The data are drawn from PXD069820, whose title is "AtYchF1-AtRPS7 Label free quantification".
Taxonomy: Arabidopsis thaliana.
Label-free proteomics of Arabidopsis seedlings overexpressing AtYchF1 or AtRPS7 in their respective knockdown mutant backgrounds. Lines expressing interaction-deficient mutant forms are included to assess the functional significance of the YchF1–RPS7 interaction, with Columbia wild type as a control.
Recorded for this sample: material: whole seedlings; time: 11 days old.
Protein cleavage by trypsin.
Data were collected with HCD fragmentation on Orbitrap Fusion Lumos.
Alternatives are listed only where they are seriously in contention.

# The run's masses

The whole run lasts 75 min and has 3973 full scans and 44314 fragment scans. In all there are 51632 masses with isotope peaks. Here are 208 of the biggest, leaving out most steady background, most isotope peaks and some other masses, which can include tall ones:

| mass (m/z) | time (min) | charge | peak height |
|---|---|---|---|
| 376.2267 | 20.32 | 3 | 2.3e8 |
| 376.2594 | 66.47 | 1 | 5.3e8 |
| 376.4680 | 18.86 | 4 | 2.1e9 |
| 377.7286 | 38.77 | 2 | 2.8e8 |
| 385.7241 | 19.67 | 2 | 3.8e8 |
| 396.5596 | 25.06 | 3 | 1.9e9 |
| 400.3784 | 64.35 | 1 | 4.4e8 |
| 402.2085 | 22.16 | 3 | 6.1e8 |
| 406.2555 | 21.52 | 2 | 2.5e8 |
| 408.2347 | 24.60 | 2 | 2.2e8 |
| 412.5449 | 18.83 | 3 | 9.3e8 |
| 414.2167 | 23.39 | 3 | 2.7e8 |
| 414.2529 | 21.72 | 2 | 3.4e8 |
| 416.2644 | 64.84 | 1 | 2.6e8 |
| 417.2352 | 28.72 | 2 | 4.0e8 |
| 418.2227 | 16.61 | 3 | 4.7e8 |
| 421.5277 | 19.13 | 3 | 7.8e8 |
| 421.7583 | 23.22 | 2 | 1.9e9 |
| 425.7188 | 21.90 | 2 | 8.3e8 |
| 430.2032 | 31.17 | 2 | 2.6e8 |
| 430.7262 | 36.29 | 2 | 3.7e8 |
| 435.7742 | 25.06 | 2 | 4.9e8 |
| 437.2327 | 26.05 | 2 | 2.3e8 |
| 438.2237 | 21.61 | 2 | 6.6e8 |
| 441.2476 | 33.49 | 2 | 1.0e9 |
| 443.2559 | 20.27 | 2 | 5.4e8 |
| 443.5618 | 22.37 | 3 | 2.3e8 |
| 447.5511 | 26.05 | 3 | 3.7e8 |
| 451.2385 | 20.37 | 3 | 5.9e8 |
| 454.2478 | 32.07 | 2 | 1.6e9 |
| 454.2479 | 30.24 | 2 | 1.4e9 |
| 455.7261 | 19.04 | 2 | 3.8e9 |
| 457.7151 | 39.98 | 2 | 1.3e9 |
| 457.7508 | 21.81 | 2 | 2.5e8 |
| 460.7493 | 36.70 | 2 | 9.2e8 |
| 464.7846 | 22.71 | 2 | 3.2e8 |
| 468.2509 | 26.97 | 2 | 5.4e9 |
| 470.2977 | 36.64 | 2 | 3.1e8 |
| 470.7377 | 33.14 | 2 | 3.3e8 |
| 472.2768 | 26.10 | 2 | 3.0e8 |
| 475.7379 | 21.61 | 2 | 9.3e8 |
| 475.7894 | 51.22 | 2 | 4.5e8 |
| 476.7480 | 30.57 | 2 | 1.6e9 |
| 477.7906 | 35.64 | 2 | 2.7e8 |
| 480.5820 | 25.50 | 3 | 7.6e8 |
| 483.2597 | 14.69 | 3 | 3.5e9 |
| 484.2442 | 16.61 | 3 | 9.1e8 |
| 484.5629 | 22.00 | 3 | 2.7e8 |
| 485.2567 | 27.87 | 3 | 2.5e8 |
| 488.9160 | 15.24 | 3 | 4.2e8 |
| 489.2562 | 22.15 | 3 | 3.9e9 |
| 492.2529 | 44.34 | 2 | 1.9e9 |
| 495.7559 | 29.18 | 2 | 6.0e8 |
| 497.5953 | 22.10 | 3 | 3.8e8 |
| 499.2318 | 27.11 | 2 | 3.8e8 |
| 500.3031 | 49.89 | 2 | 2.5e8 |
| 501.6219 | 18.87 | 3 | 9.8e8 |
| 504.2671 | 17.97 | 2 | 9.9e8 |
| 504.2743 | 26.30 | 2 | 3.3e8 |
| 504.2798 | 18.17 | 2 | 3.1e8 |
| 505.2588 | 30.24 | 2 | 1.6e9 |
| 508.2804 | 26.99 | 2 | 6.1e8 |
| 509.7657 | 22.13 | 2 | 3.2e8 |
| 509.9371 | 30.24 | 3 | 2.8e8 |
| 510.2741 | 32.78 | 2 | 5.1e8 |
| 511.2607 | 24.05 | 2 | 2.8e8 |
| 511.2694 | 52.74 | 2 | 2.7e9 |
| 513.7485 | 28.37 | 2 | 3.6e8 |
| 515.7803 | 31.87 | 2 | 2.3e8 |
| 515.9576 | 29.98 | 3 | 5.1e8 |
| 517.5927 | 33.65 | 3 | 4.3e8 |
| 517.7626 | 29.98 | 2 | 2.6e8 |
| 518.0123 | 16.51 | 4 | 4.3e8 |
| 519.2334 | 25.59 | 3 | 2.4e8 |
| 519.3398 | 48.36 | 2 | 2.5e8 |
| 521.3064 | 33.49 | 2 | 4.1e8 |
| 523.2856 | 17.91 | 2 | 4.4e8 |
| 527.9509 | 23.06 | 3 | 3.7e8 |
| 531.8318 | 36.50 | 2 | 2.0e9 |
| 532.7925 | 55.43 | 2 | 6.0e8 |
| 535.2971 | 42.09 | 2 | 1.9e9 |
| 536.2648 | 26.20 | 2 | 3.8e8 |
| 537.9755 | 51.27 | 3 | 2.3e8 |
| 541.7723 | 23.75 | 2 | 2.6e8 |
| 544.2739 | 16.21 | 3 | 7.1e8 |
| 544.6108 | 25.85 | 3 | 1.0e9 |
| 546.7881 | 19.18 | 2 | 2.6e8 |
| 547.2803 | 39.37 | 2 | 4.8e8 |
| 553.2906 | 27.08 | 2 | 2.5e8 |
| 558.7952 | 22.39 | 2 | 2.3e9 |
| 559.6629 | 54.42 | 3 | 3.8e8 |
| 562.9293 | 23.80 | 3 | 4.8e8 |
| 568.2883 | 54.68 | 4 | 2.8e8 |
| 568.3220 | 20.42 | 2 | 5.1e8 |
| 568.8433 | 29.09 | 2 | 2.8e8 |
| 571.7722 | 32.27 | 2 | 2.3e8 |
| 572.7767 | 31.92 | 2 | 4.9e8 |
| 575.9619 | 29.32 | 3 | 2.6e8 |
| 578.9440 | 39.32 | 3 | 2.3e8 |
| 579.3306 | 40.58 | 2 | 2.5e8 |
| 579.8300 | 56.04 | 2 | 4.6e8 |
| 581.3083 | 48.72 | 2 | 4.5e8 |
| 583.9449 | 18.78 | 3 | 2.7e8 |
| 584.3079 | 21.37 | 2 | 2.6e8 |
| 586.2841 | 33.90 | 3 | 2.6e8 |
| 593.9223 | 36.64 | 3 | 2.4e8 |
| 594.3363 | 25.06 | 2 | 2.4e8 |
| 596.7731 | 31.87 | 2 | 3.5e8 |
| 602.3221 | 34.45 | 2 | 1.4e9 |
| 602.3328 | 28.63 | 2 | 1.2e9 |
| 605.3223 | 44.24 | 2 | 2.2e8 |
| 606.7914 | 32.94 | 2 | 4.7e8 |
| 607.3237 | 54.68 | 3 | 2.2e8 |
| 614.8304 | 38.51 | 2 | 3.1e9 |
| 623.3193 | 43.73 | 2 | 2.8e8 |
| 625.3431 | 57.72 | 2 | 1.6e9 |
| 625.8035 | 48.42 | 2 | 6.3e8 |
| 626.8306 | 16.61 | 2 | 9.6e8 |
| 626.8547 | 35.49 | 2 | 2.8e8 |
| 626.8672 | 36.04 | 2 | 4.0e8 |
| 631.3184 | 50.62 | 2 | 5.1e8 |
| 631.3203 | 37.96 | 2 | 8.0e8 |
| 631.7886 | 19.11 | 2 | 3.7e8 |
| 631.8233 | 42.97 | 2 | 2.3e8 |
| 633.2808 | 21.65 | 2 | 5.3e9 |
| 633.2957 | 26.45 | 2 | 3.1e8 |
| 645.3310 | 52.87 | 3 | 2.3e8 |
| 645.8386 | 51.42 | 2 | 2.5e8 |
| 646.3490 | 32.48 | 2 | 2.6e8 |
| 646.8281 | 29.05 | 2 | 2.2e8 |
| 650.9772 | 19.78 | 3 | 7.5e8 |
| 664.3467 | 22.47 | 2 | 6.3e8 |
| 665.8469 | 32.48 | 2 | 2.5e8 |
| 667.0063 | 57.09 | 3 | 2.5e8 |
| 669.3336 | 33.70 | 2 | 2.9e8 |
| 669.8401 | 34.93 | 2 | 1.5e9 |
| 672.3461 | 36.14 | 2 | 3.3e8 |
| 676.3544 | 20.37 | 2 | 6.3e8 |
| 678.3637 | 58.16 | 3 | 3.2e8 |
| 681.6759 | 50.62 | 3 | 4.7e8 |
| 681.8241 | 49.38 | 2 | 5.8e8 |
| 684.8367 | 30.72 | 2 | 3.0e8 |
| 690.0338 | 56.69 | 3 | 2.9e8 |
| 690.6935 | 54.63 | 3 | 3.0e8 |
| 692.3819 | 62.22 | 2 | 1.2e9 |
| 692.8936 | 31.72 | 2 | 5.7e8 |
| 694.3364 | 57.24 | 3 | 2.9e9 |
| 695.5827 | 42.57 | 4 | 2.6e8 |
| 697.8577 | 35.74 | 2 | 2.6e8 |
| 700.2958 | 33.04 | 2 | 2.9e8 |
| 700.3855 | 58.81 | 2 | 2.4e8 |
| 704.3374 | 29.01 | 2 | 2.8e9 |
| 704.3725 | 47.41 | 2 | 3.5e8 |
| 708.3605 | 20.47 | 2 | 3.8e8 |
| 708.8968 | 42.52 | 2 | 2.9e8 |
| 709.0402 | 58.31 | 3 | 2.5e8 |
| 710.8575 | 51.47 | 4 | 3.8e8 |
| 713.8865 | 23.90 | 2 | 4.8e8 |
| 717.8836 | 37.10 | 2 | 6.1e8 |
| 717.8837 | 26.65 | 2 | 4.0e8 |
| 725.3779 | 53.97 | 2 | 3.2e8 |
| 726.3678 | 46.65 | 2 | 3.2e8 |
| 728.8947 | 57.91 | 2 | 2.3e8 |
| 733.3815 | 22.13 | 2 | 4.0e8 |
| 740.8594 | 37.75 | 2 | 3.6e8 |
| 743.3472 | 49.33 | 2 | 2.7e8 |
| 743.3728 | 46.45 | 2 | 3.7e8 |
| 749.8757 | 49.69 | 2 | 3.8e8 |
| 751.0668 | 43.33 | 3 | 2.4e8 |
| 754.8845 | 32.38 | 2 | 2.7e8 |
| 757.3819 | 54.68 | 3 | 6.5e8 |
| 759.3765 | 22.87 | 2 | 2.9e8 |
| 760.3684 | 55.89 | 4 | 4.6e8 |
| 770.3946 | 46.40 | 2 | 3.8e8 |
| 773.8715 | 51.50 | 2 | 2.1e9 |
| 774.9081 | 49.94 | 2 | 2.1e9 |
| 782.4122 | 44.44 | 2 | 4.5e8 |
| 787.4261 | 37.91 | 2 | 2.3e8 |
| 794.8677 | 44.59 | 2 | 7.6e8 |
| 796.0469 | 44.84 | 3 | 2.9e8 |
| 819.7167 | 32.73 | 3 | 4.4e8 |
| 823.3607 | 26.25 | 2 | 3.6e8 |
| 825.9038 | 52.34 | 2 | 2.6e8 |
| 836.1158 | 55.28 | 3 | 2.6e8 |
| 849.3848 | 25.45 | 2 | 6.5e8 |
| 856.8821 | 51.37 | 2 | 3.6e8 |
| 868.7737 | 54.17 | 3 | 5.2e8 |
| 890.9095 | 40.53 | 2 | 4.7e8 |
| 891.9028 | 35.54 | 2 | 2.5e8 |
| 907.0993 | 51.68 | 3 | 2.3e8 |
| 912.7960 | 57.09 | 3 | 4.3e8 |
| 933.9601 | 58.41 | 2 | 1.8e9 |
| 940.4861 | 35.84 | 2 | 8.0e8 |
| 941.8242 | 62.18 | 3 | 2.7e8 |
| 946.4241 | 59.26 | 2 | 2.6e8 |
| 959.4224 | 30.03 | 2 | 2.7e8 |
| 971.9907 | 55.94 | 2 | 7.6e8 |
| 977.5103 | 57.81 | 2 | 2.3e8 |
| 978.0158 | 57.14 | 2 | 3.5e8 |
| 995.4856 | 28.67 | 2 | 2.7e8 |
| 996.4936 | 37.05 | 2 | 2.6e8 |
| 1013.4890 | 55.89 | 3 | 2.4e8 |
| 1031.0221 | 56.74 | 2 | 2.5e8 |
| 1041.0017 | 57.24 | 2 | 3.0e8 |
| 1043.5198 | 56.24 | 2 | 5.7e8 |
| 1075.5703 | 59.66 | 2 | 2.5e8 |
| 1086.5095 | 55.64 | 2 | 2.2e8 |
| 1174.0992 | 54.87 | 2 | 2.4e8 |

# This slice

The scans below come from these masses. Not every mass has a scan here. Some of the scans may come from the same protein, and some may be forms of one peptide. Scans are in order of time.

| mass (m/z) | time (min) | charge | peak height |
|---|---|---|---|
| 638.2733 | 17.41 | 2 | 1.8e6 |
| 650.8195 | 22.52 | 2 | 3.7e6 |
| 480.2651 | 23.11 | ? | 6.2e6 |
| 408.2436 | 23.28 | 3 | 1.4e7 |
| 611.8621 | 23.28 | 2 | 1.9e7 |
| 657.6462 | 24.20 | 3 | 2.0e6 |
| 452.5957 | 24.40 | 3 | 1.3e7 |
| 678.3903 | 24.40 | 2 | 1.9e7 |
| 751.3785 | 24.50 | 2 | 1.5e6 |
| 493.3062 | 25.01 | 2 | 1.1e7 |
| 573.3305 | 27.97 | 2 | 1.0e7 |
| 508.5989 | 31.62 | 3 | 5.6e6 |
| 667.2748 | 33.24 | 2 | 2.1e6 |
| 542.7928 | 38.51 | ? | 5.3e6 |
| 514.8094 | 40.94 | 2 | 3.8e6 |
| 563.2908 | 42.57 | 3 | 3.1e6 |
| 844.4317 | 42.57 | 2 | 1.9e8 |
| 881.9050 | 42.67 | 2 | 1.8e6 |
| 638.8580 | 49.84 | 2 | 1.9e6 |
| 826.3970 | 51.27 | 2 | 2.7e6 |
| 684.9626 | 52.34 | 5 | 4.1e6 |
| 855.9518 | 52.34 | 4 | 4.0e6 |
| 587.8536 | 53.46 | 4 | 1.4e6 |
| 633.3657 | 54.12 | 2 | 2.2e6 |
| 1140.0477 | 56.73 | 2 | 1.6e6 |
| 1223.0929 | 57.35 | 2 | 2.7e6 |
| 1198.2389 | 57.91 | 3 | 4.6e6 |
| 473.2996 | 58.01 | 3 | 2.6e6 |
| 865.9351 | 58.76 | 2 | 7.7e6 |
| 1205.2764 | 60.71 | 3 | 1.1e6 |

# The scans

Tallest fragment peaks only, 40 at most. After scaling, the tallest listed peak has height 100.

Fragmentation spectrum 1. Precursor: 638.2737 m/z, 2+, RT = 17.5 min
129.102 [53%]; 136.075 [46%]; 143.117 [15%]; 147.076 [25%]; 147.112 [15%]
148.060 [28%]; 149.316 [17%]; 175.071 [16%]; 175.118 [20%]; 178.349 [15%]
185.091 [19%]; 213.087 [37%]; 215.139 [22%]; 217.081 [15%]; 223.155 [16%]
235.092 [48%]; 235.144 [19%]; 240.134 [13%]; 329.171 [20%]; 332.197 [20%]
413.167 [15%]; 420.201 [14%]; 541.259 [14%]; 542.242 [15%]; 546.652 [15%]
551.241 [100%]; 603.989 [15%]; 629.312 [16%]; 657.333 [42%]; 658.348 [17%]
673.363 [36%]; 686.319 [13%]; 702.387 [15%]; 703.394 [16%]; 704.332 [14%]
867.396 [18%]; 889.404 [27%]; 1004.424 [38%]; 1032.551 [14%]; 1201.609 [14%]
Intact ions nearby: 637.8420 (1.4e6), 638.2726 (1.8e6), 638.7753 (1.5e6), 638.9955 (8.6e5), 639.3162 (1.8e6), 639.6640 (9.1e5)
Ranking:
1. SSPDAEKYYSE | almost certain, 99%
Protein: Oxygen-evolving enhancer protein 3-2, chloroplastic (PSBQ2, Q41932)
Assigned peaks: imm(Y) (136.075), a2 (147.076), y1 (148.060), b2 (175.071), y2-H2O (217.081), y2 (235.092), PDAE internal (413.167), PDAEK internal (541.259), y9-H2O++ (542.242), y9++ (551.241), y7 (889.404), y8 (1004.424)

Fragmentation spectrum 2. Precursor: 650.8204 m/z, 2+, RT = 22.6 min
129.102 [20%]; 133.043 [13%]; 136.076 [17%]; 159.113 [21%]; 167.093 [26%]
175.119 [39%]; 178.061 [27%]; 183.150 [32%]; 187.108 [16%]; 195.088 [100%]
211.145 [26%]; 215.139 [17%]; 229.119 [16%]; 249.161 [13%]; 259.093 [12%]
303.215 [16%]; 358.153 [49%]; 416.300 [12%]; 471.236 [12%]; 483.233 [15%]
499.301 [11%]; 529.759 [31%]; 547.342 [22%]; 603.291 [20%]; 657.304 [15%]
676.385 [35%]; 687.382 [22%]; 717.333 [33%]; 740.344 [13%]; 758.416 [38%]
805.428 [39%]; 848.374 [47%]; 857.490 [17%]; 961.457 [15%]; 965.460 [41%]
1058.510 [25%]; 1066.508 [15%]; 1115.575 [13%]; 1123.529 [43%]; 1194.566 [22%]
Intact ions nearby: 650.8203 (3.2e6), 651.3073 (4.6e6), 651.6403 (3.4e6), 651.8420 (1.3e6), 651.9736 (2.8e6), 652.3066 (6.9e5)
Ranking:
1. LEPLMNGGGQER | almost certain, 99%
Protein: Cysteine desulfurase, mitochondrial (NIFS1, O49543)
Assigned peaks: y1 (175.119), a2 (215.139), y4-H2O (471.236), y10++ (529.759), y6 (603.291), y7 (717.333), y8 (848.374), y9 (961.457), y10 (1058.510)

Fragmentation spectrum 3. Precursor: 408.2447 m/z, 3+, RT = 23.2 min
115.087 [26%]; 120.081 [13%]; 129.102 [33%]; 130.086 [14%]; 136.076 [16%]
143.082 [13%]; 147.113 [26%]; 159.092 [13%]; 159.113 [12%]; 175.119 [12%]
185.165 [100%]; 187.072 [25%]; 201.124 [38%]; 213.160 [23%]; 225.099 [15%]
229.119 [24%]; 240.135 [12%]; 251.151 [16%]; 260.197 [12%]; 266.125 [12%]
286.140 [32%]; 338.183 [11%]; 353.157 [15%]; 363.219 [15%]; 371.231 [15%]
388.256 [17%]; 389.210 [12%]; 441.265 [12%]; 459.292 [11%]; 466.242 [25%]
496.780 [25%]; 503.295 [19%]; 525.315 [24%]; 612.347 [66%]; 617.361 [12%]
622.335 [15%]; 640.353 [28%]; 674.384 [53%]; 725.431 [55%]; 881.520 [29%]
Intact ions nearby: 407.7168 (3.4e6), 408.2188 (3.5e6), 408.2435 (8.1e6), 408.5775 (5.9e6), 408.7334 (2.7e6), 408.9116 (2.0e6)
Ranking:
1. IVEGVLSHQLK | almost certain, 99%
Protein: ERBB-3 BINDING PROTEIN 1 (EBP1, Q96327)
Assigned peaks: y1-H2O (129.102), y1-NH3 (130.086), y1 (147.113), a2 (185.165), EG internal (187.072), LS internal (201.124), b2 (213.160), SH internal (225.099), VE internal (229.119), y2 (260.197), HQ internal (266.125), VEG internal (286.140), LSH internal (338.183), SHQ internal (353.157), y6++ (363.219), y3-NH3 (371.231), y3 (388.256), y8++ (441.265), LSHQ internal (466.242), y9-H2O++ (496.780), y4 (525.315), y5 (612.347), y6 (725.431), y8 (881.520)

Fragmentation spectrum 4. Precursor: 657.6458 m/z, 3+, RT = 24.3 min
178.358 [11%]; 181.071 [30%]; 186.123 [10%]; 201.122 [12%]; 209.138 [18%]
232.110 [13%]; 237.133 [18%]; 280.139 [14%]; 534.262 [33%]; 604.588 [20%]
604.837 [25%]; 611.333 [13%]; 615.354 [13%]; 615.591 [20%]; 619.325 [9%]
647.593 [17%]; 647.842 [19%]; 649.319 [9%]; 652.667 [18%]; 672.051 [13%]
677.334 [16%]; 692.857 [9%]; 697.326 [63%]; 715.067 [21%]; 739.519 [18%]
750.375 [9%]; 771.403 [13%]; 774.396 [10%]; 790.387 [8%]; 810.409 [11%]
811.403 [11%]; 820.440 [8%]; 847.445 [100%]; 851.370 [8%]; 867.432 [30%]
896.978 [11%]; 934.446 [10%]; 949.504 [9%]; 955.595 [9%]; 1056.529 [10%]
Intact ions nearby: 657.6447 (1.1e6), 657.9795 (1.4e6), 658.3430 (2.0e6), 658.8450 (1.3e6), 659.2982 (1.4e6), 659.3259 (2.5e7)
Ranking:
1. FGKN[Deamidated]GVDAENAGIYGSQSR | more likely than not, 70%
Protein: Protein LHCP TRANSLOCATION DEFECT (LTD, Q8VY88), if the peptide is right
Assigned peaks: y5 (534.262), y6 (697.326), y7 (810.409), y8 (867.432)

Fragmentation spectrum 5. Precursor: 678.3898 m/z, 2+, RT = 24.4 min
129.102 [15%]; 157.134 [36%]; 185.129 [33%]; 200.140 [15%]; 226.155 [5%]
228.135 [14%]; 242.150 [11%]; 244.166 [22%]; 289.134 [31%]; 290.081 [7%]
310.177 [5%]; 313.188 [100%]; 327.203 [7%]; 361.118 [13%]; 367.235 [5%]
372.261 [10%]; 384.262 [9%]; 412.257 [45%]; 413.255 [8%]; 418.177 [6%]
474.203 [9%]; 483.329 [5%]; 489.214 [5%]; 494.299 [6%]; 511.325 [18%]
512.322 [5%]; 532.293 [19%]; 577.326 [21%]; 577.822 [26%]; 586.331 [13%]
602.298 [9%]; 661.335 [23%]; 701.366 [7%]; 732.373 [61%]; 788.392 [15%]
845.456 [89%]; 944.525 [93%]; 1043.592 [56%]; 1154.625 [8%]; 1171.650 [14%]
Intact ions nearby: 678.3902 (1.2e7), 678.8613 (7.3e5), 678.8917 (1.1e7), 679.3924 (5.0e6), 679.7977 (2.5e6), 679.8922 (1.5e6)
Ranking:
1. ALQVVLAEC[Carbamidomethyl]KPK | almost certain, 99%
Protein: ERBB-3 BINDING PROTEIN 1 (EBP1, Q96327)
Assigned peaks: y1-H2O (129.102), a2 (157.134), b2 (185.129), QV-CO internal (200.140), y2-H2O (226.155), QV internal (228.135), LQ internal (242.150), y2 (244.166), C[Carbamidomethyl]K internal (289.134), EC[Carbamidomethyl] internal (290.081), b3 (313.188), QVV internal (327.203), AEC[Carbamidomethyl] internal (361.118), y3 (372.261), a4 (384.262), b4 (412.257), EC[Carbamidomethyl]K internal (418.177), LAEC[Carbamidomethyl] internal (474.203), a5 (483.329), AEC[Carbamidomethyl]K internal (489.214), b5-NH3 (494.299), b5 (511.325), y4 (532.293), y10-H2O++ (577.326), y10-NH3++ (577.822), y10++ (586.331), y5 (661.335), y6 (732.373), y7 (845.456), y8 (944.525), y9 (1043.592), y10-NH3 (1154.625), y10 (1171.650)

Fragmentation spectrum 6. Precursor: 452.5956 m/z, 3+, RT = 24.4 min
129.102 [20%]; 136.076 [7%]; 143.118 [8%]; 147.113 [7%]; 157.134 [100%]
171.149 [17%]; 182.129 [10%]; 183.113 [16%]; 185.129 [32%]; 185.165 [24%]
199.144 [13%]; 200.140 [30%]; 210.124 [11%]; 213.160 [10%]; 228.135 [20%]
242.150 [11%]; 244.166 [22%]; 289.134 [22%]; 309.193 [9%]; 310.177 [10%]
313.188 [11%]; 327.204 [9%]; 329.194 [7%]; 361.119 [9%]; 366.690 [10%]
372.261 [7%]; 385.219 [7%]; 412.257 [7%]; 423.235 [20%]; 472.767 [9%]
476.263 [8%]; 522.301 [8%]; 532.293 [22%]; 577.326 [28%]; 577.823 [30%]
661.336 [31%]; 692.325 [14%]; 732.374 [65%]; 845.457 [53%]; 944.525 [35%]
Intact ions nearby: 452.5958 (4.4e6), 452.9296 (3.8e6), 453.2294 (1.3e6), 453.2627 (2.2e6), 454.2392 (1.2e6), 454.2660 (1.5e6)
The same neutral mass as scan 5, in a different charge state and at about the same time. The peaks in common include scan 5's b4, y2, y3, y4, y5, y6, y7 and y8.
Ranking:
1. ALQVVLAEC[Carbamidomethyl]KPK | almost certain, 99%
Protein: ERBB-3 BINDING PROTEIN 1 (EBP1, Q96327)
Assigned peaks: y1-H2O (129.102), y1 (147.113), a2 (157.134), VV-CO internal (171.149), b2 (185.129), VL-CO internal (185.165), VV internal (199.144), QV-CO internal (200.140), VL internal (213.160), QV internal (228.135), LQ internal (242.150), y2 (244.166), C[Carbamidomethyl]K internal (289.134), b3 (313.188), QVV internal (327.204), AEC[Carbamidomethyl] internal (361.119), y6++ (366.690), y3 (372.261), b4 (412.257), y7++ (423.235), y8++ (472.767), y9++ (522.301), y4 (532.293), y10-H2O++ (577.326), y10-NH3++ (577.823), y5 (661.336), y6 (732.374), y7 (845.457), y8 (944.525)

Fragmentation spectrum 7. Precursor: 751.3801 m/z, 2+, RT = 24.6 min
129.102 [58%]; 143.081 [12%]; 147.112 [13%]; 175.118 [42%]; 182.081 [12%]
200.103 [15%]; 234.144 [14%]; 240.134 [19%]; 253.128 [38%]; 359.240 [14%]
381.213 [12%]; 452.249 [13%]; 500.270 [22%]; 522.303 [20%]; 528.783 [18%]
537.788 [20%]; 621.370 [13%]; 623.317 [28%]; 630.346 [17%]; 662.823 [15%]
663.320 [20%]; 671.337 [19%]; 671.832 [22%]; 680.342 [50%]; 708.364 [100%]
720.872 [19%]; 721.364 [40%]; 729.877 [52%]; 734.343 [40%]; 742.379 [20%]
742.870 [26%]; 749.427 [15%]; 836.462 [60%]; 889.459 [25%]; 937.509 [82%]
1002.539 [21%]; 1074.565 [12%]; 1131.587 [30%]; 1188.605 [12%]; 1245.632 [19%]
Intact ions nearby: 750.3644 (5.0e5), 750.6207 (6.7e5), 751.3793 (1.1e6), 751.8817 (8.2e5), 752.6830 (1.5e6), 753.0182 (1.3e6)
Ranking:
1. [Carbamyl]-VNGGGHTSQVYAIR | highly likely, 90%
Protein: Small ribosomal subunit protein uS9z (RPS16A, Q9SK22) (or a close relative)
Assigned peaks: b1 (143.081), y1 (175.118), y3 (359.240), y4 (522.303), y9-H2O++ (528.783), y9++ (537.788), y5 (621.370), y12++ (623.317), y13-H2O++ (671.337), y13-NH3++ (671.832), y13++ (680.342), precursor-H2O++ (742.379), precursor-NH3++ (742.870), y6 (749.427), y7 (836.462), y8 (937.509), y9 (1074.565), y10 (1131.587), y11 (1188.605), y12 (1245.632)

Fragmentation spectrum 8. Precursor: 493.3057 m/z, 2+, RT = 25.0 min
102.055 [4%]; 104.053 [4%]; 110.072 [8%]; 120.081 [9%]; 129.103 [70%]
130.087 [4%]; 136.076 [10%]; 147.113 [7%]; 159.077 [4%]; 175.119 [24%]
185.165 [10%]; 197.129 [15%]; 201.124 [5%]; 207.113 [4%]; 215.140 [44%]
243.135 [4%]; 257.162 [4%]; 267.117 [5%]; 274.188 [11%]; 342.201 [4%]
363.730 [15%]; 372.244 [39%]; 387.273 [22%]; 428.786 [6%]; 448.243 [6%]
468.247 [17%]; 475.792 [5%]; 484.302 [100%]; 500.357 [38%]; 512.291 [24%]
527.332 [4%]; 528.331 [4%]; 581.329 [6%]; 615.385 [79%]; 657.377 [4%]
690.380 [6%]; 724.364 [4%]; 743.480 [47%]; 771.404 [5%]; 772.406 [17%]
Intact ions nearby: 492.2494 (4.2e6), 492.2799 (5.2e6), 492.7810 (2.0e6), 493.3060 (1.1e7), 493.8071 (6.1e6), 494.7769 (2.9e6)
Ranking:
1. EIKDILVR | almost certain, 99%
Protein: Small ribosomal subunit protein uS9z (RPS16A, Q9SK22) (or a close relative)
Assigned peaks: a1 (102.055), y1 (175.119), a2 (215.140), b2 (243.135), y2-NH3 (257.162), y2 (274.188), DIL internal (342.201), y6-NH3++ (363.730), y6++ (372.244), y3 (387.273), y7++ (428.786), b4-H2O (468.247), precursor-H2O++ (484.302), y4 (500.357), b5-H2O (581.329), y5 (615.385), y6 (743.480)

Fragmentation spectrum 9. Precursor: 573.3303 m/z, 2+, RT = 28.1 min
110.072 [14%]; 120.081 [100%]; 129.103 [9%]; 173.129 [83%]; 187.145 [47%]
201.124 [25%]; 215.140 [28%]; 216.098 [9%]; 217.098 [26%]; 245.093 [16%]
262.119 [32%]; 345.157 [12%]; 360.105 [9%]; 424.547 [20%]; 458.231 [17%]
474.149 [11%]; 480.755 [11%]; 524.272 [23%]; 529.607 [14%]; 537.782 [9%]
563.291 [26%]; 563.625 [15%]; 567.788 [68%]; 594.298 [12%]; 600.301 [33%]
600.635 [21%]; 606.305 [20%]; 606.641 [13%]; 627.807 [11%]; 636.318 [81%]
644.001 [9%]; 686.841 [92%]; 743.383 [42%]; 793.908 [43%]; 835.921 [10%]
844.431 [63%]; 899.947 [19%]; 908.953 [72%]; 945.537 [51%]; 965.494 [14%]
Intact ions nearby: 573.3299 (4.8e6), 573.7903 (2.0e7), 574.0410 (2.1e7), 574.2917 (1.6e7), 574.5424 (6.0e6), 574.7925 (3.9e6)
Ranking: no peptide assigned

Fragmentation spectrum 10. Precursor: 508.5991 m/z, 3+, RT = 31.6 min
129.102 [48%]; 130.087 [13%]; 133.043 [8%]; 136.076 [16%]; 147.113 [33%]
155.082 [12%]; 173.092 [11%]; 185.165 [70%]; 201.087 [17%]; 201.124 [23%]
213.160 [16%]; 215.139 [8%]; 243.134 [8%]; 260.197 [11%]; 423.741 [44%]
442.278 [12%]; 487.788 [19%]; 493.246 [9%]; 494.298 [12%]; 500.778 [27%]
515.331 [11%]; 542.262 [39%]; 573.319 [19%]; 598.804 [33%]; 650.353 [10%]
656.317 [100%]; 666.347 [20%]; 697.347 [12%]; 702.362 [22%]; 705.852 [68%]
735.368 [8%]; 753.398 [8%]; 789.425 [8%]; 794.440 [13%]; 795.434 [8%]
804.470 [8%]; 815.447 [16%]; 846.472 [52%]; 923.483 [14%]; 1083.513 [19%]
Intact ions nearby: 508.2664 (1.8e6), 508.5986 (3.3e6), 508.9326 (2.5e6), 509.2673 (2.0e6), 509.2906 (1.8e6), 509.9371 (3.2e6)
Ranking:
1. IVDIC[Carbamidomethyl]EKGDSFIK | almost certain, 99%
Protein: ERBB-3 BINDING PROTEIN 1 (EBP1, Q96327)
Assigned peaks: y1-H2O (129.102), y1-NH3 (130.087), imm(C(cam)) (133.043), y1 (147.113), a2 (185.165), b2 (213.160), y2 (260.197), y4 (494.298), y9++ (542.262), y10++ (598.804), y11++ (656.317), y6 (666.347), y12++ (705.852), y7 (794.440), y8 (923.483), y9 (1083.513)

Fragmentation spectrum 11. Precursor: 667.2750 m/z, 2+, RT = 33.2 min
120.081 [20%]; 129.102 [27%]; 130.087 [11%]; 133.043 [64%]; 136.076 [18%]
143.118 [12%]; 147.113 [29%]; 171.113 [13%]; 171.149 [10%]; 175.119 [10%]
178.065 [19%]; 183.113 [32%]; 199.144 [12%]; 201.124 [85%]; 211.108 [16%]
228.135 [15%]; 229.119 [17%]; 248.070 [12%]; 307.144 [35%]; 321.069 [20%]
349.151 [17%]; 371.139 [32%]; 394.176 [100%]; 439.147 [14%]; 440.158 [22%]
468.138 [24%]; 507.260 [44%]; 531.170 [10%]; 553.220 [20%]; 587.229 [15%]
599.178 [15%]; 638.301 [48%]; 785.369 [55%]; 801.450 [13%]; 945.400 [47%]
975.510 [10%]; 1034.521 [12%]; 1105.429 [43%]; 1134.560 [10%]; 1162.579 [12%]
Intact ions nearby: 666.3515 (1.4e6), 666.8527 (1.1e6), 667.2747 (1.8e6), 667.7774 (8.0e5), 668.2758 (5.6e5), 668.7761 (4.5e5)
Ranking:
1. EVC[Carbamidomethyl]C[Carbamidomethyl]FMISC[Carbamidomethyl]K | almost certain, 99%
Protein: ADP-ribosylation factor-like protein 8a (ARL8A, Q8VY57) (or a close relative)
Assigned peaks: imm(F) (120.081), y1-H2O (129.102), y1-NH3 (130.087), imm(C(cam)) (133.043), y1 (147.113), a2 (201.124), b2-H2O (211.108), b2 (229.119), SC[Carbamidomethyl] internal (248.070), y2 (307.144), C[Carbamidomethyl]C[Carbamidomethyl] internal (321.069), b3-H2O (371.139), y3 (394.176), C[Carbamidomethyl]FM internal (439.147), C[Carbamidomethyl]C[Carbamidomethyl]F internal (468.138), y4 (507.260), b4-H2O (531.170), y8++ (553.220), C[Carbamidomethyl]C[Carbamidomethyl]FM internal (599.178), y5 (638.301), y6 (785.369), y7 (945.400), y8 (1105.429)

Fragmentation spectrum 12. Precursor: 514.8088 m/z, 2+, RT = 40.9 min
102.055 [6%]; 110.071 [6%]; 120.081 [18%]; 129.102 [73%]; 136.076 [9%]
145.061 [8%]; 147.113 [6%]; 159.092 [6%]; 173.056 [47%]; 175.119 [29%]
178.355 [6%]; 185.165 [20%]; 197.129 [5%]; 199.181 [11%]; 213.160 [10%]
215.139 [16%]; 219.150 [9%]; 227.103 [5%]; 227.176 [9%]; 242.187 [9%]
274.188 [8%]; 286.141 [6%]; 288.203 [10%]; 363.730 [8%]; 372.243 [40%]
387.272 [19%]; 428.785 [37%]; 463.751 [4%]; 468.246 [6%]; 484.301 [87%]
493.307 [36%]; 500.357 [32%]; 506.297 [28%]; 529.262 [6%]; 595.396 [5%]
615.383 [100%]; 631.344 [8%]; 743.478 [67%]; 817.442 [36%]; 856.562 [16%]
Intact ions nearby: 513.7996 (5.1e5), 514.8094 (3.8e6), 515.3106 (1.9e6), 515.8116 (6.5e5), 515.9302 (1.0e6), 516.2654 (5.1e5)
Relative to scan 8, this peptide measures about 43.01 Da heavier. Shared peaks include that scan's y1, y2, y3, y4, y5, y6, y6++ and y7++. Shifted by that mass: scan 8's b2 to 286.141.
Ranking:
1. [Carbamyl]-EIKDILVR | highly likely, 90%
Protein: Small ribosomal subunit protein uS9z (RPS16A, Q9SK22) (or a close relative)
Assigned peaks: imm(E) (102.055), a1 (145.061), b1 (173.056), y1 (175.119), LV-CO internal (185.165), IL-CO internal (199.181), LV internal (213.160), IL internal (227.176), IK internal (242.187), y2 (274.188), b2 (286.141), y6-NH3++ (363.730), y6++ (372.243), y3 (387.272), y7++ (428.785), y4 (500.357), precursor-NH3++ (506.297), b4 (529.262), y5 (615.383), y6 (743.478), y7 (856.562)

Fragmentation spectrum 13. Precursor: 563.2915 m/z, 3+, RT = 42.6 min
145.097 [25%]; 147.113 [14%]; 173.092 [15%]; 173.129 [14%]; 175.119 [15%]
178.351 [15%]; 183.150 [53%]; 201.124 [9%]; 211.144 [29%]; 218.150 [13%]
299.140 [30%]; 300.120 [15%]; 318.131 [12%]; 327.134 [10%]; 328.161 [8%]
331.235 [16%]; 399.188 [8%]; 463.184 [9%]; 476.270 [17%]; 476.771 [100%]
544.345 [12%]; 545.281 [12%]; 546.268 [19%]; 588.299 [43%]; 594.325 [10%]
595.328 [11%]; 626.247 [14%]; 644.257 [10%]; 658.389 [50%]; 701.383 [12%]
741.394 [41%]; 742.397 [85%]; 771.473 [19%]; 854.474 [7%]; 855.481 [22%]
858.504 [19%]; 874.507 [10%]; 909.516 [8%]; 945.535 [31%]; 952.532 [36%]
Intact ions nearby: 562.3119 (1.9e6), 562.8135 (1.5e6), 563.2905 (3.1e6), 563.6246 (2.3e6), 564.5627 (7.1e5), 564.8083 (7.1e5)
Ranking:
1. YYSETVSSLNNVLAK | almost certain, 99%
Protein: Oxygen-evolving enhancer protein 3-2, chloroplastic (PSBQ2, Q41932)
Assigned peaks: y1 (147.113), y2-NH3 (201.124), y2 (218.150), a2 (299.140), SET-H2O internal (300.120), SET internal (318.131), b2 (327.134), NNV internal (328.161), y3 (331.235), y5 (544.345), b5-H2O (626.247), b5 (644.257), y6 (658.389), y7 (771.473), y8 (858.504), y9 (945.535)

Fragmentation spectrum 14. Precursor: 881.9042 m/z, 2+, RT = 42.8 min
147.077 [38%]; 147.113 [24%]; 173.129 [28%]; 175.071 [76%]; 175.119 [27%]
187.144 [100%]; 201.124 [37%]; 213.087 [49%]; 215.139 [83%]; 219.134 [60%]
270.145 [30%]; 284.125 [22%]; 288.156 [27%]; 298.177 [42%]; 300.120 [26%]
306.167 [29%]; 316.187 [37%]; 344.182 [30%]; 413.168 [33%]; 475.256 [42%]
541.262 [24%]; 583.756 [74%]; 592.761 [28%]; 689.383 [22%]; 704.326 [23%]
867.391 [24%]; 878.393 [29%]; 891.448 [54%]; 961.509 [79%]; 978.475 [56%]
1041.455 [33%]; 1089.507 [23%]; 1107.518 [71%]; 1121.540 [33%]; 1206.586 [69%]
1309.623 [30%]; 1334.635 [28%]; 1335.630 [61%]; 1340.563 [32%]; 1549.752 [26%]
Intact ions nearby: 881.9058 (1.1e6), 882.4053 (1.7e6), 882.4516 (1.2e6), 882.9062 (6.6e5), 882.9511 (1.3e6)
Ranking:
1. SSPDAEKYYSETVSSL | highly likely, 90%
Protein: Oxygen-evolving enhancer protein 3-2, chloroplastic (PSBQ2, Q41932)
Assigned peaks: a2 (147.077), b2 (175.071), y2-H2O (201.124), y2 (219.134), PDA internal (284.125), y3-H2O (288.156), SPD internal (300.120), y3 (306.167), PDAE internal (413.168), PDAEK internal (541.262), PDAEKY internal (704.326), b8 (878.393), b9 (1041.455), b12-H2O (1340.563)

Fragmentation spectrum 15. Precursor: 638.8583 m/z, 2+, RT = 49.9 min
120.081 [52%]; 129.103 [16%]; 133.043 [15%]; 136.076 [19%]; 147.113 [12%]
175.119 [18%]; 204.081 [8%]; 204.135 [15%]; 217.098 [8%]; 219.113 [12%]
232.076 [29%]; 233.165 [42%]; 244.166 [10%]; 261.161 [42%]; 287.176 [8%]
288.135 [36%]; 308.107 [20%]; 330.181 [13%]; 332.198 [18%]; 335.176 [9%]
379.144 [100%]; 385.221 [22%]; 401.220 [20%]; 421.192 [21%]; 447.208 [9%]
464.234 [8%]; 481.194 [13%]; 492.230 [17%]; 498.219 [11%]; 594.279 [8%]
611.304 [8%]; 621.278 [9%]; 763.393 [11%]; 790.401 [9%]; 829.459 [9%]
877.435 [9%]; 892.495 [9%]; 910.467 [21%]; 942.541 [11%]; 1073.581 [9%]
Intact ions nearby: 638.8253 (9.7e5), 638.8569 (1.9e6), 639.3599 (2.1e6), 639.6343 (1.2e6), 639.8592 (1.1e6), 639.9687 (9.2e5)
Ranking:
1. RLDPLFSLMGK | almost certain, 99%
Protein: Probable 3-hydroxyisobutyrate dehydrogenase-like 1, mitochondrial (At4g29120, Q9SZE1)
Assigned peaks: imm(F) (120.081), y1-H2O (129.103), y1 (147.113), y2 (204.135), y3 (335.176), b3 (385.221), b7 (829.459), y8 (892.495), b8 (942.541), b9 (1073.581)

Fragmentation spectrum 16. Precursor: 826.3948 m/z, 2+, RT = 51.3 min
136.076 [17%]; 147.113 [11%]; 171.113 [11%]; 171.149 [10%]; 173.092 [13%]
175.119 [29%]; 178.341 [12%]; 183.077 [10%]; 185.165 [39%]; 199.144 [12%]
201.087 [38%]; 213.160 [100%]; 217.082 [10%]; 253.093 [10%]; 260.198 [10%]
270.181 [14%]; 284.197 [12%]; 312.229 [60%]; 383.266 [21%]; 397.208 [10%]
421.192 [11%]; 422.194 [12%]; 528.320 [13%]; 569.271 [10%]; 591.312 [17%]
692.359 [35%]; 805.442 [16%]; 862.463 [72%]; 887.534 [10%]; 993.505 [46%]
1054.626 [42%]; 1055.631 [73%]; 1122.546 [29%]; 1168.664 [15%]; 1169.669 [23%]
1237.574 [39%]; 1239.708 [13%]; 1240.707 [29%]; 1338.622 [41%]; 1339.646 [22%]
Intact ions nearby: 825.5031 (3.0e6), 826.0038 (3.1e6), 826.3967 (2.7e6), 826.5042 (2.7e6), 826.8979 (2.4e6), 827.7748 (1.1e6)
Ranking:
1. EALTDEMGLTSLTDR | almost certain, 99%
Protein: ADP-ribosylation factor-like protein 8a (ARL8A, Q8VY57)
Assigned peaks: a2 (173.092), y1 (175.119), b2-H2O (183.077), b2 (201.087), b4-H2O (397.208), y5 (591.312), y6 (692.359), y7 (805.442), y8 (862.463), y9 (993.505), y10 (1122.546), y11 (1237.574), y12 (1338.622)
Probably co-isolated: VLVVANPANTNALILK, charge 2, m/z 825.50; its peaks: y1 (147.113), b2 (213.160), y2 (260.198), b3 (312.229), y10 (1054.626), y11 (1168.664), y12 (1239.708)

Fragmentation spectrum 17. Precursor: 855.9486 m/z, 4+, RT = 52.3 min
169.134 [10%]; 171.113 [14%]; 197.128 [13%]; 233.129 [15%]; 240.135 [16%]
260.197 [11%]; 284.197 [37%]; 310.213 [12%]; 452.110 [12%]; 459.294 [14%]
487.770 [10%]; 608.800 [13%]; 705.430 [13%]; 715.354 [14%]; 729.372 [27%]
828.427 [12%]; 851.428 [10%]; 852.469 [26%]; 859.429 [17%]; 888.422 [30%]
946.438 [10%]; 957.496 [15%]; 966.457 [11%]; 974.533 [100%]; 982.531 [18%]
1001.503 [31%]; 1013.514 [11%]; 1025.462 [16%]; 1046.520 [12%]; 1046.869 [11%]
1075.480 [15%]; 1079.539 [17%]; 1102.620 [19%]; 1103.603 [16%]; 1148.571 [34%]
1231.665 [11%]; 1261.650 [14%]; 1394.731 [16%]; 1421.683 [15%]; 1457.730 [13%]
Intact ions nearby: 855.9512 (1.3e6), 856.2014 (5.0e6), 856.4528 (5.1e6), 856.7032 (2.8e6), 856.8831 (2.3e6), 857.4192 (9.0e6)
Ranking:
1. LGLVEC[Carbamidomethyl]VNHGHLQPYPVLYEKPGDFVAQIK | almost certain, 99%
Protein: ERBB-3 BINDING PROTEIN 1 (EBP1, Q96327)
Assigned peaks: PV-CO internal (169.134), b2 (171.113), PV internal (197.128), y2 (260.197), b3 (284.197), PVL internal (310.213), y4 (459.294), y9++ (487.770), b11++ (608.800), y6 (705.430), b13++ (729.372), y15++ (852.469), b15++ (859.429), b17++ (957.496), y9 (974.533), y17++ (982.531), y26+++ (1013.514), b10 (1079.539), y10 (1102.620), y11 (1231.665), y12 (1394.731), b13 (1457.730)
Probably co-isolated: MC[Carbamidomethyl]C[Carbamidomethyl]LFINDLDAGAGR, charge 2, m/z 856.88; its peaks: b3 (452.110), y9 (888.422), y10 (1001.503), y11 (1148.571), y12 (1261.650), y13 (1421.683)

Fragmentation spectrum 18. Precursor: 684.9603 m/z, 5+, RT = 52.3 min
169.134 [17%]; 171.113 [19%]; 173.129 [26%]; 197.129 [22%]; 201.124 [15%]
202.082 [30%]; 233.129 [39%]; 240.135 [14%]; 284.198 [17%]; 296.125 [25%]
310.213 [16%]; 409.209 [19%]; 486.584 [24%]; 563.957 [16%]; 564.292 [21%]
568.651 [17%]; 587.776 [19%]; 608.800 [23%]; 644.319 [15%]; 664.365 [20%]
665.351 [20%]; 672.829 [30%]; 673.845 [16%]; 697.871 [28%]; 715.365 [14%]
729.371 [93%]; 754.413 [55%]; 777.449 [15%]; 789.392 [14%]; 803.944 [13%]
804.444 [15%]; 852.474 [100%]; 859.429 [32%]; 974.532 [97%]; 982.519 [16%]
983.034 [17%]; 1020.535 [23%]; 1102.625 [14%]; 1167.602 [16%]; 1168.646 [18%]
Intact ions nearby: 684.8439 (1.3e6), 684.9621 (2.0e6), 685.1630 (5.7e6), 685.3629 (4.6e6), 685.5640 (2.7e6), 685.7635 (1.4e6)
Same neutral mass as scan 17, in a different charge state and at about the same time. Recurring here: that scan's b2, b3, b11++, b13++, b15++, y9, y10 and y15++.
Ranking:
1. LGLVEC[Carbamidomethyl]VNHGHLQPYPVLYEKPGDFVAQIK | highly likely, 90%
Protein: ERBB-3 BINDING PROTEIN 1 (EBP1, Q96327)
Assigned peaks: PV-CO internal (169.134), b2 (171.113), PV internal (197.129), b3 (284.198), PVL internal (310.213), b13+++ (486.584), y15+++ (568.651), b11++ (608.800), y12++ (697.871), b13++ (729.371), y13++ (754.413), y14++ (803.944), y14++ M+1 (804.444), y15++ (852.474), b15++ (859.429), y9 (974.532), y10 (1102.625)
Probably co-isolated: SNFDQLFEVAAK, charge 2, m/z 684.84; its peaks: b2 (202.082), y6 (664.365), y7 (777.449), y9 (1020.535), y10 (1167.602)

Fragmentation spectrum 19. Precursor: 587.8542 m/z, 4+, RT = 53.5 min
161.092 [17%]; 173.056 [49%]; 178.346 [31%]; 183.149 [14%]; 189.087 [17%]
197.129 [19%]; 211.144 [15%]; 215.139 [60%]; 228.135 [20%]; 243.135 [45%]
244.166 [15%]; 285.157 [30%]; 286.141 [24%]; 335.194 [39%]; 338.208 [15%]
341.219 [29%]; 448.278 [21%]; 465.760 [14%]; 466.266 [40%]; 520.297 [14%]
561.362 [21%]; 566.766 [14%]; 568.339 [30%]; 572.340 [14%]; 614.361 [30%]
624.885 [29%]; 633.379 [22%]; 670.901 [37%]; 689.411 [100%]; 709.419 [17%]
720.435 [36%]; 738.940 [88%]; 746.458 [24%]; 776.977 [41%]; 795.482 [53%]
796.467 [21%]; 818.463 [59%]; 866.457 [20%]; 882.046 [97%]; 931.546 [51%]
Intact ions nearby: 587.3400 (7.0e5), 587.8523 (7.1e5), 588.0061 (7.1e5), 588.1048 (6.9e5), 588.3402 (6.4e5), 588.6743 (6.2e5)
Ranking:
1. TSLNGIPLLVLGNKIDKPGALSK | highly likely, 90%
Protein: ADP-ribosylation factor-like protein 8a (ARL8A, Q8VY57) (or a close relative)
Assigned peaks: a2 (161.092), b2 (189.087), LNG internal (285.157), y6 (572.340), y12++ (614.361), y13++ (670.901), y14++ (720.435), y15++ (776.977), b8 (796.467), y17++ (882.046)

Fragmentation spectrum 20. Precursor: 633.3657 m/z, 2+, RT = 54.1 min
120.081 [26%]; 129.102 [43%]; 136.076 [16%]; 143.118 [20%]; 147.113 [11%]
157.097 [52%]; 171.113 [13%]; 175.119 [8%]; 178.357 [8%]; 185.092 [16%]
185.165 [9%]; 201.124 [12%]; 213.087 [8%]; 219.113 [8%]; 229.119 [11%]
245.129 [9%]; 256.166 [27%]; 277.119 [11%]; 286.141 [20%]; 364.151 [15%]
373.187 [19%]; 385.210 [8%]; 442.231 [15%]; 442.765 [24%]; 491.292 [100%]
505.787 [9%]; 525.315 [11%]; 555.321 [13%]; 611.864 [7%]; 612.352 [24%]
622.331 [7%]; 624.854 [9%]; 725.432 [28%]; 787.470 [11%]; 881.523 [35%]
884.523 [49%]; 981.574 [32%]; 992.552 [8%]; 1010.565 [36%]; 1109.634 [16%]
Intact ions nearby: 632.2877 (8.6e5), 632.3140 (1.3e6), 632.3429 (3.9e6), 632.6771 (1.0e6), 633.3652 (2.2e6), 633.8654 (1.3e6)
Compared with scan 3, this peptide measures about 43.00 Da heavier. Shared peaks include that scan's y1, y4, y5, y6 and y8. Moved by the same mass: scan 3's b2 to 256.166.
Ranking:
1. [Carbamyl]-IVEGVLSHQLK | highly likely, 85%
Protein: ERBB-3 BINDING PROTEIN 1 (EBP1, Q96327)
Assigned peaks: a1 (129.102), y1 (147.113), b1 (157.097), LS internal (201.124), VE internal (229.119), b2 (256.166), VEG internal (286.141), b3 (385.210), b4 (442.231), y9++ (505.787), y4 (525.315), y10++ (555.321), y5 (612.352), precursor-NH3++ (624.854), y6 (725.432), y8 (881.523), y9-H2O (992.552), y9 (1010.565), y10 (1109.634)

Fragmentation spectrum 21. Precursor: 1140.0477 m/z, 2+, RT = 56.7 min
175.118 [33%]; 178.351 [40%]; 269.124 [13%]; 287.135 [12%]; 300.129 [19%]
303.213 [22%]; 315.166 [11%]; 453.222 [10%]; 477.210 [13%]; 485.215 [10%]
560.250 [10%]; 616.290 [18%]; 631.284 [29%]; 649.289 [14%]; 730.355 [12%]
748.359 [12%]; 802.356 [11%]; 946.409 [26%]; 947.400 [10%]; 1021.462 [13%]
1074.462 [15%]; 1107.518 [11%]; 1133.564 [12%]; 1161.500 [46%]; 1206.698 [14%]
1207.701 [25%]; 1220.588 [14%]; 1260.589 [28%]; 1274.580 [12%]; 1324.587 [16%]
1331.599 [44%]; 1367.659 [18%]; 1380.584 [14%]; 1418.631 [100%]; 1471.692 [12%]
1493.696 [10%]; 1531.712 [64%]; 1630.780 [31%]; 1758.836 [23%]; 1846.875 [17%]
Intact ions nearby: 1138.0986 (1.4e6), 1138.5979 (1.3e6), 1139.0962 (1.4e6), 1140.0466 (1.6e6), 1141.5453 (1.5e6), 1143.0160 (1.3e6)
Ranking:
1. TAGGFSGAVISGLSQGSGEYFMR | almost certain, 99%
Protein: Eukaryotic aspartyl protease family protein (F15G16.210, Q9M356)
Assigned peaks: y1 (175.118), b4-H2O (269.124), b4 (287.135), SGAV internal (315.166), y3 (453.222), b7-H2O (560.250), y4 (616.290), b8-H2O (631.284), b8 (649.289), b9-H2O (730.355), b9 (748.359), y6 (802.356), y8 (946.409), y9 (1074.462), y10 (1161.500), y11 (1274.580), y12 (1331.599), y13 (1418.631), y14 (1531.712), y15 (1630.780), y17 (1758.836)

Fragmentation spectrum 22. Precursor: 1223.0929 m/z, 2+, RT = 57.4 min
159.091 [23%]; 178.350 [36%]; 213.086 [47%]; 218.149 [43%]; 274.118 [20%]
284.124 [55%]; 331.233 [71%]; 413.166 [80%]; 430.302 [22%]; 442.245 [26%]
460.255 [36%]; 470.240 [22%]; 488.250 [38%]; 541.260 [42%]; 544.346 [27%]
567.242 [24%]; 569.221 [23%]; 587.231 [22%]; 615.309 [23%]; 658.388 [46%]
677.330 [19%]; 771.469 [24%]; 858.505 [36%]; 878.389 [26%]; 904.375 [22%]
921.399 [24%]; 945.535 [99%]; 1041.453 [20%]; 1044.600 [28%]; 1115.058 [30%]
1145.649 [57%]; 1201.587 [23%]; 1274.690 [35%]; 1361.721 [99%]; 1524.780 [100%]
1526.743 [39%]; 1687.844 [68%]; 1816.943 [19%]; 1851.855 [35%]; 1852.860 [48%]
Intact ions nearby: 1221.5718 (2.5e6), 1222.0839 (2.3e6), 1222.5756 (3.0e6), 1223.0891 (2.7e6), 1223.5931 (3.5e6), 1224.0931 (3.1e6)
Compared with scan 13, the neutral mass is about 757.32 Da heavier. Recurring here: scan 13's y2, y3, y5, y6, y7, y8 and y9.
Ranking:
1. SSPDAEK[Carbamyl]YYSETVSSLNNVLAK | highly likely, 90%
Protein: Oxygen-evolving enhancer protein 3-2, chloroplastic (PSBQ2, Q41932)
Assigned peaks: PD internal (213.086), y2 (218.149), PDA internal (284.124), y3 (331.233), PDAE internal (413.166), y4 (430.302), y5 (544.346), b6-H2O (569.221), b6 (587.231), y6 (658.388), y7 (771.469), y8 (858.505), b8-NH3 (904.375), b8 (921.399), y9 (945.535), y10 (1044.600), y11 (1145.649), y12 (1274.690), y13 (1361.721), y14 (1524.780), y15 (1687.844)

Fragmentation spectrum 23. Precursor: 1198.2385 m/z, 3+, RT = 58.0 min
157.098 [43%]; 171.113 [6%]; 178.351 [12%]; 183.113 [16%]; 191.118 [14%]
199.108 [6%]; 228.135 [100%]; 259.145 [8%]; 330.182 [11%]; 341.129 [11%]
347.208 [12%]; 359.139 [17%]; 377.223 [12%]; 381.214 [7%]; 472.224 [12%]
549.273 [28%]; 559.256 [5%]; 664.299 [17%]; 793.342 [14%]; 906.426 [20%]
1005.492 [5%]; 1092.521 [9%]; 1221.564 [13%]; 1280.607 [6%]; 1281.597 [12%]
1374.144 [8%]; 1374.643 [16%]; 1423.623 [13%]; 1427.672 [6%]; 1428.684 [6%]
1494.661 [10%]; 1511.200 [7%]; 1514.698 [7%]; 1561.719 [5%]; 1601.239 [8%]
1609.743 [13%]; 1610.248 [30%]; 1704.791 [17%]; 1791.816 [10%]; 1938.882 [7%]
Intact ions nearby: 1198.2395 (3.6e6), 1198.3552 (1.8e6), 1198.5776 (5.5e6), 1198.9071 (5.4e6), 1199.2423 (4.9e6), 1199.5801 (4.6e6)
Ranking:
1. GVAFPTC[Carbamidomethyl]ISVNNTVGHFSPLASDESVLEDGDMVK | almost certain, 99%
Protein: ERBB-3 BINDING PROTEIN 1 (EBP1, Q96327)
Assigned peaks: b2 (157.098), VA internal (171.113), PT internal (199.108), b3 (228.135), PTC[Carbamidomethyl]-H2O internal (341.129), PTC[Carbamidomethyl] internal (359.139), y3 (377.223), PTC[Carbamidomethyl]I internal (472.224), y5 (549.273), PTC[Carbamidomethyl]IS internal (559.256), y6 (664.299), y7 (793.342), y8 (906.426), y9 (1005.492), y10 (1092.521), y11 (1221.564), y26++ (1374.144), y26++ M+1 (1374.643), y13 (1423.623), y14 (1494.661), y30-NH3++ (1601.239), y30++ (1609.743), y30++ M+1 (1610.248), y16 (1704.791), y17 (1791.816), y18 (1938.882)

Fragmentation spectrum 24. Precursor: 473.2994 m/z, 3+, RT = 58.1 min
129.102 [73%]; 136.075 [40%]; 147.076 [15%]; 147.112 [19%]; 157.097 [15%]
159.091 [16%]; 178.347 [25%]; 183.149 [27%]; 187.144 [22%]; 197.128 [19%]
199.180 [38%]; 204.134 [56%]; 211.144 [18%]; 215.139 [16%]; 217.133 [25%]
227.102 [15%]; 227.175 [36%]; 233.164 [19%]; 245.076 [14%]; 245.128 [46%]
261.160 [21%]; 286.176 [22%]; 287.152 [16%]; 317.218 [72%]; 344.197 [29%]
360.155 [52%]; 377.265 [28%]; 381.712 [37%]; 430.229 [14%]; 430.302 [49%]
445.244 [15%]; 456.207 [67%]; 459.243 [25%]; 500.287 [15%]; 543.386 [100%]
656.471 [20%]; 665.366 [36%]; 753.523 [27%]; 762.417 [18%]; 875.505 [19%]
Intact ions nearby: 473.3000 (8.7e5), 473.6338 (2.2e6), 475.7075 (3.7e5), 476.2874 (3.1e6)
Ranking:
1. FKIFEPILLLGK | almost certain, 98%
Protein: Small ribosomal subunit protein uS9z (RPS16A, Q9SK22)
Assigned peaks: y1-H2O (129.102), y1 (147.112), y2 (204.134), y3 (317.218), y7++ (377.265), b6++ (381.712), y4 (430.302), y5 (543.386), y6 (656.471), b5 (665.366), y7 (753.523), b6 (762.417), b7 (875.505)

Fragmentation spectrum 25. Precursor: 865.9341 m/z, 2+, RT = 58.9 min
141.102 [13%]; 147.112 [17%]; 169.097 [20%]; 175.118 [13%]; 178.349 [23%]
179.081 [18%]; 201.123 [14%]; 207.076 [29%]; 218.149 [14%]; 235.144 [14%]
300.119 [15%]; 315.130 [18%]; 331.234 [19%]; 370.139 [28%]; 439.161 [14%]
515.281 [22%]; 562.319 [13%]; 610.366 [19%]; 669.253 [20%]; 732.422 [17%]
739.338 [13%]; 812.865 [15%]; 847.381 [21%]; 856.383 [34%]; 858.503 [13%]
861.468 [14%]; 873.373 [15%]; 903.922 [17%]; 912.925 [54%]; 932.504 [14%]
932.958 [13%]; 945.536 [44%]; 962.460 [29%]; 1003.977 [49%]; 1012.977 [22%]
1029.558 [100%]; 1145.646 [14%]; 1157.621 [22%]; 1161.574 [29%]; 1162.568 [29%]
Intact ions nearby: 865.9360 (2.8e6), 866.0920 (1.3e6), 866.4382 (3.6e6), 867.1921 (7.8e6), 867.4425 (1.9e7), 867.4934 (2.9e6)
Compared with scan 13, this peptide measures about 43.00 Da heavier. Shared peaks include scan 13's y1, y2, y3, y8 and y9. Moved by the same mass: that scan's b2 to 370.139.
Ranking:
1. [Carbamyl]-YYSETVSSLNNVLAK | highly likely, 90%
Protein: Oxygen-evolving enhancer protein 3-2, chloroplastic (PSBQ2, Q41932)
Assigned peaks: y1 (147.112), a1 (179.081), y2-NH3 (201.123), b1 (207.076), y2 (218.149), y3 (331.234), b2 (370.139), b3-H2O (439.161), b5-H2O (669.253), y8 (858.503), y9 (945.536), y11 (1145.646)

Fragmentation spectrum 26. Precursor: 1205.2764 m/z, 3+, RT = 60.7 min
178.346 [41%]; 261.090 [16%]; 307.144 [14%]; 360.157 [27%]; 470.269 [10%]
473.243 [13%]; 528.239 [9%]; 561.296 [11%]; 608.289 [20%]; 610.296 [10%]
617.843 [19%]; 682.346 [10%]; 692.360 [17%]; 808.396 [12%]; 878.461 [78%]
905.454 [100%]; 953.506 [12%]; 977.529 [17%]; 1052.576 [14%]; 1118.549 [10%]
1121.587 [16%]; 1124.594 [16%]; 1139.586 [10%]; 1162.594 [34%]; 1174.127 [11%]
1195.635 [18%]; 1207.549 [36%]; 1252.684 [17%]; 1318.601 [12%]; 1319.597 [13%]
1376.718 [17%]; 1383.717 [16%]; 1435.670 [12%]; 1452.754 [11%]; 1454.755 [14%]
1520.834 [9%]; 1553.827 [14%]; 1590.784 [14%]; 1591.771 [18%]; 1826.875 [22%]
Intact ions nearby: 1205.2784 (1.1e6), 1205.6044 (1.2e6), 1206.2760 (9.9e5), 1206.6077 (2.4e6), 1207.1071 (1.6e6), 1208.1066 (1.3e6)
Ranking:
1. EAIRPDTGLVSIMAVNNEIGVVQPMEEIGMIC[Carbamidomethyl]K | highly likely, 90%
Protein: Cysteine desulfurase, mitochondrial (NIFS1, O49543)
Assigned peaks: y2 (307.144), b4 (470.269), b11-H2O++ (561.296), y5 (608.289), b12-H2O++ (617.843), b6 (682.346), b13++ (692.360), b9 (953.506), b10 (1052.576), b11-H2O (1121.587), b11 (1139.586), b23-NH3++ (1195.635), y10 (1207.549), b12 (1252.684), y11-NH3 (1318.601), y11-NH3 M+1 (1319.597), b13 (1383.717), b14 (1454.755), b15 (1553.827), y14 (1590.784)

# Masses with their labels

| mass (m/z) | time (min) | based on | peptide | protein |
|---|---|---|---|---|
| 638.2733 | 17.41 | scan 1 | SSPDAEKYYSE | PSBQ2 |
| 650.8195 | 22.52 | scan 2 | LEPLMNGGGQER | NIFS1 |
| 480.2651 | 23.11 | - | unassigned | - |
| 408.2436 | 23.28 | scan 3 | IVEGVLSHQLK | EBP1 |
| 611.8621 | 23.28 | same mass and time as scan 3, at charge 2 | IVEGVLSHQLK | EBP1 |
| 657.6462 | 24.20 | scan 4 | FGKN[Deamidated]GVDAENAGIYGSQSR (uncertain) | LTD, if the peptide is right |
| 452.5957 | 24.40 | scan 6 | ALQVVLAEC[Carbamidomethyl]KPK | EBP1 |
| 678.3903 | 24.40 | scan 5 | ALQVVLAEC[Carbamidomethyl]KPK | EBP1 |
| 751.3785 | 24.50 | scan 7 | [Carbamyl]-VNGGGHTSQVYAIR | RPS16A (or a close relative) |
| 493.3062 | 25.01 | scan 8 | EIKDILVR | RPS16A (or a close relative) |
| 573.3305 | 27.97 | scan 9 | unassigned | - |
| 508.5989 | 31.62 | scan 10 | IVDIC[Carbamidomethyl]EKGDSFIK | EBP1 |
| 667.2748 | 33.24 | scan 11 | EVC[Carbamidomethyl]C[Carbamidomethyl]FMISC[Carbamidomethyl]K | ARL8A (or a close relative) |
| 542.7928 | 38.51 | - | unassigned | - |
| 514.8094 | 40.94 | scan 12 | [Carbamyl]-EIKDILVR | RPS16A (or a close relative) |
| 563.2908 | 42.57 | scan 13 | YYSETVSSLNNVLAK | PSBQ2 |
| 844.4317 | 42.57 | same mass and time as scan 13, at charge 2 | YYSETVSSLNNVLAK | PSBQ2 |
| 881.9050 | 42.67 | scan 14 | SSPDAEKYYSETVSSL | PSBQ2 |
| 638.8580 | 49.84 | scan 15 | RLDPLFSLMGK | At4g29120 |
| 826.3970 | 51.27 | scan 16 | EALTDEMGLTSLTDR | ARL8A |
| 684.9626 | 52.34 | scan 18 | LGLVEC[Carbamidomethyl]VNHGHLQPYPVLYEKPGDFVAQIK | EBP1 |
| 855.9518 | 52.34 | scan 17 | LGLVEC[Carbamidomethyl]VNHGHLQPYPVLYEKPGDFVAQIK | EBP1 |
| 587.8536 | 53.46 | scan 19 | TSLNGIPLLVLGNKIDKPGALSK | ARL8A (or a close relative) |
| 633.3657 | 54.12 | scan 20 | [Carbamyl]-IVEGVLSHQLK | EBP1 |
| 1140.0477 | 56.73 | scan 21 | TAGGFSGAVISGLSQGSGEYFMR | F15G16.210 |
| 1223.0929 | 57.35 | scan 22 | SSPDAEK[Carbamyl]YYSETVSSLNNVLAK | PSBQ2 |
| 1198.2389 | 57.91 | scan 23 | GVAFPTC[Carbamidomethyl]ISVNNTVGHFSPLASDESVLEDGDMVK | EBP1 |
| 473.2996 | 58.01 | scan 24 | FKIFEPILLLGK | RPS16A |
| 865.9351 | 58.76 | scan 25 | [Carbamyl]-YYSETVSSLNNVLAK | PSBQ2 |
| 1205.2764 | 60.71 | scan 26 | EAIRPDTGLVSIMAVNNEIGVVQPMEEIGMIC[Carbamidomethyl]K | NIFS1 |

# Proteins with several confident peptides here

- Scans 1, 13, 14, 22 and 25: 4 peptides of Oxygen-evolving enhancer protein 3-2, chloroplastic (PSBQ2, Q41932). These scans cover residues 207-228 of its 230 residues.
- Scans 2 and 26: 2 peptides of Cysteine desulfurase, mitochondrial (NIFS1, O49543). These scans cover residues 187-219 and 274-285 of its 453 residues.
- Scans 3, 5, 6, 10, 17, 18, 20 and 23: 5 peptides of ERBB-3 BINDING PROTEIN 1 (EBP1, Q96327). These scans cover residues 33-44, 47-59, 76-109, 180-190 and 288-317 of its 392 residues.
- Scans 7, 8, 12 and 24: 3 peptides of Small ribosomal subunit protein uS9z (RPS16A, Q9SK22). These scans cover residues 49-60, 72-85 and 107-114 of its 146 residues. 2 of the peptides could also come from a close relative.
- Scans 11, 16 and 19: 3 peptides of ADP-ribosylation factor-like protein 8a (ARL8A, Q8VY57). These scans cover residues 117-164 of its 184 residues. 2 of the peptides could also come from a close relative.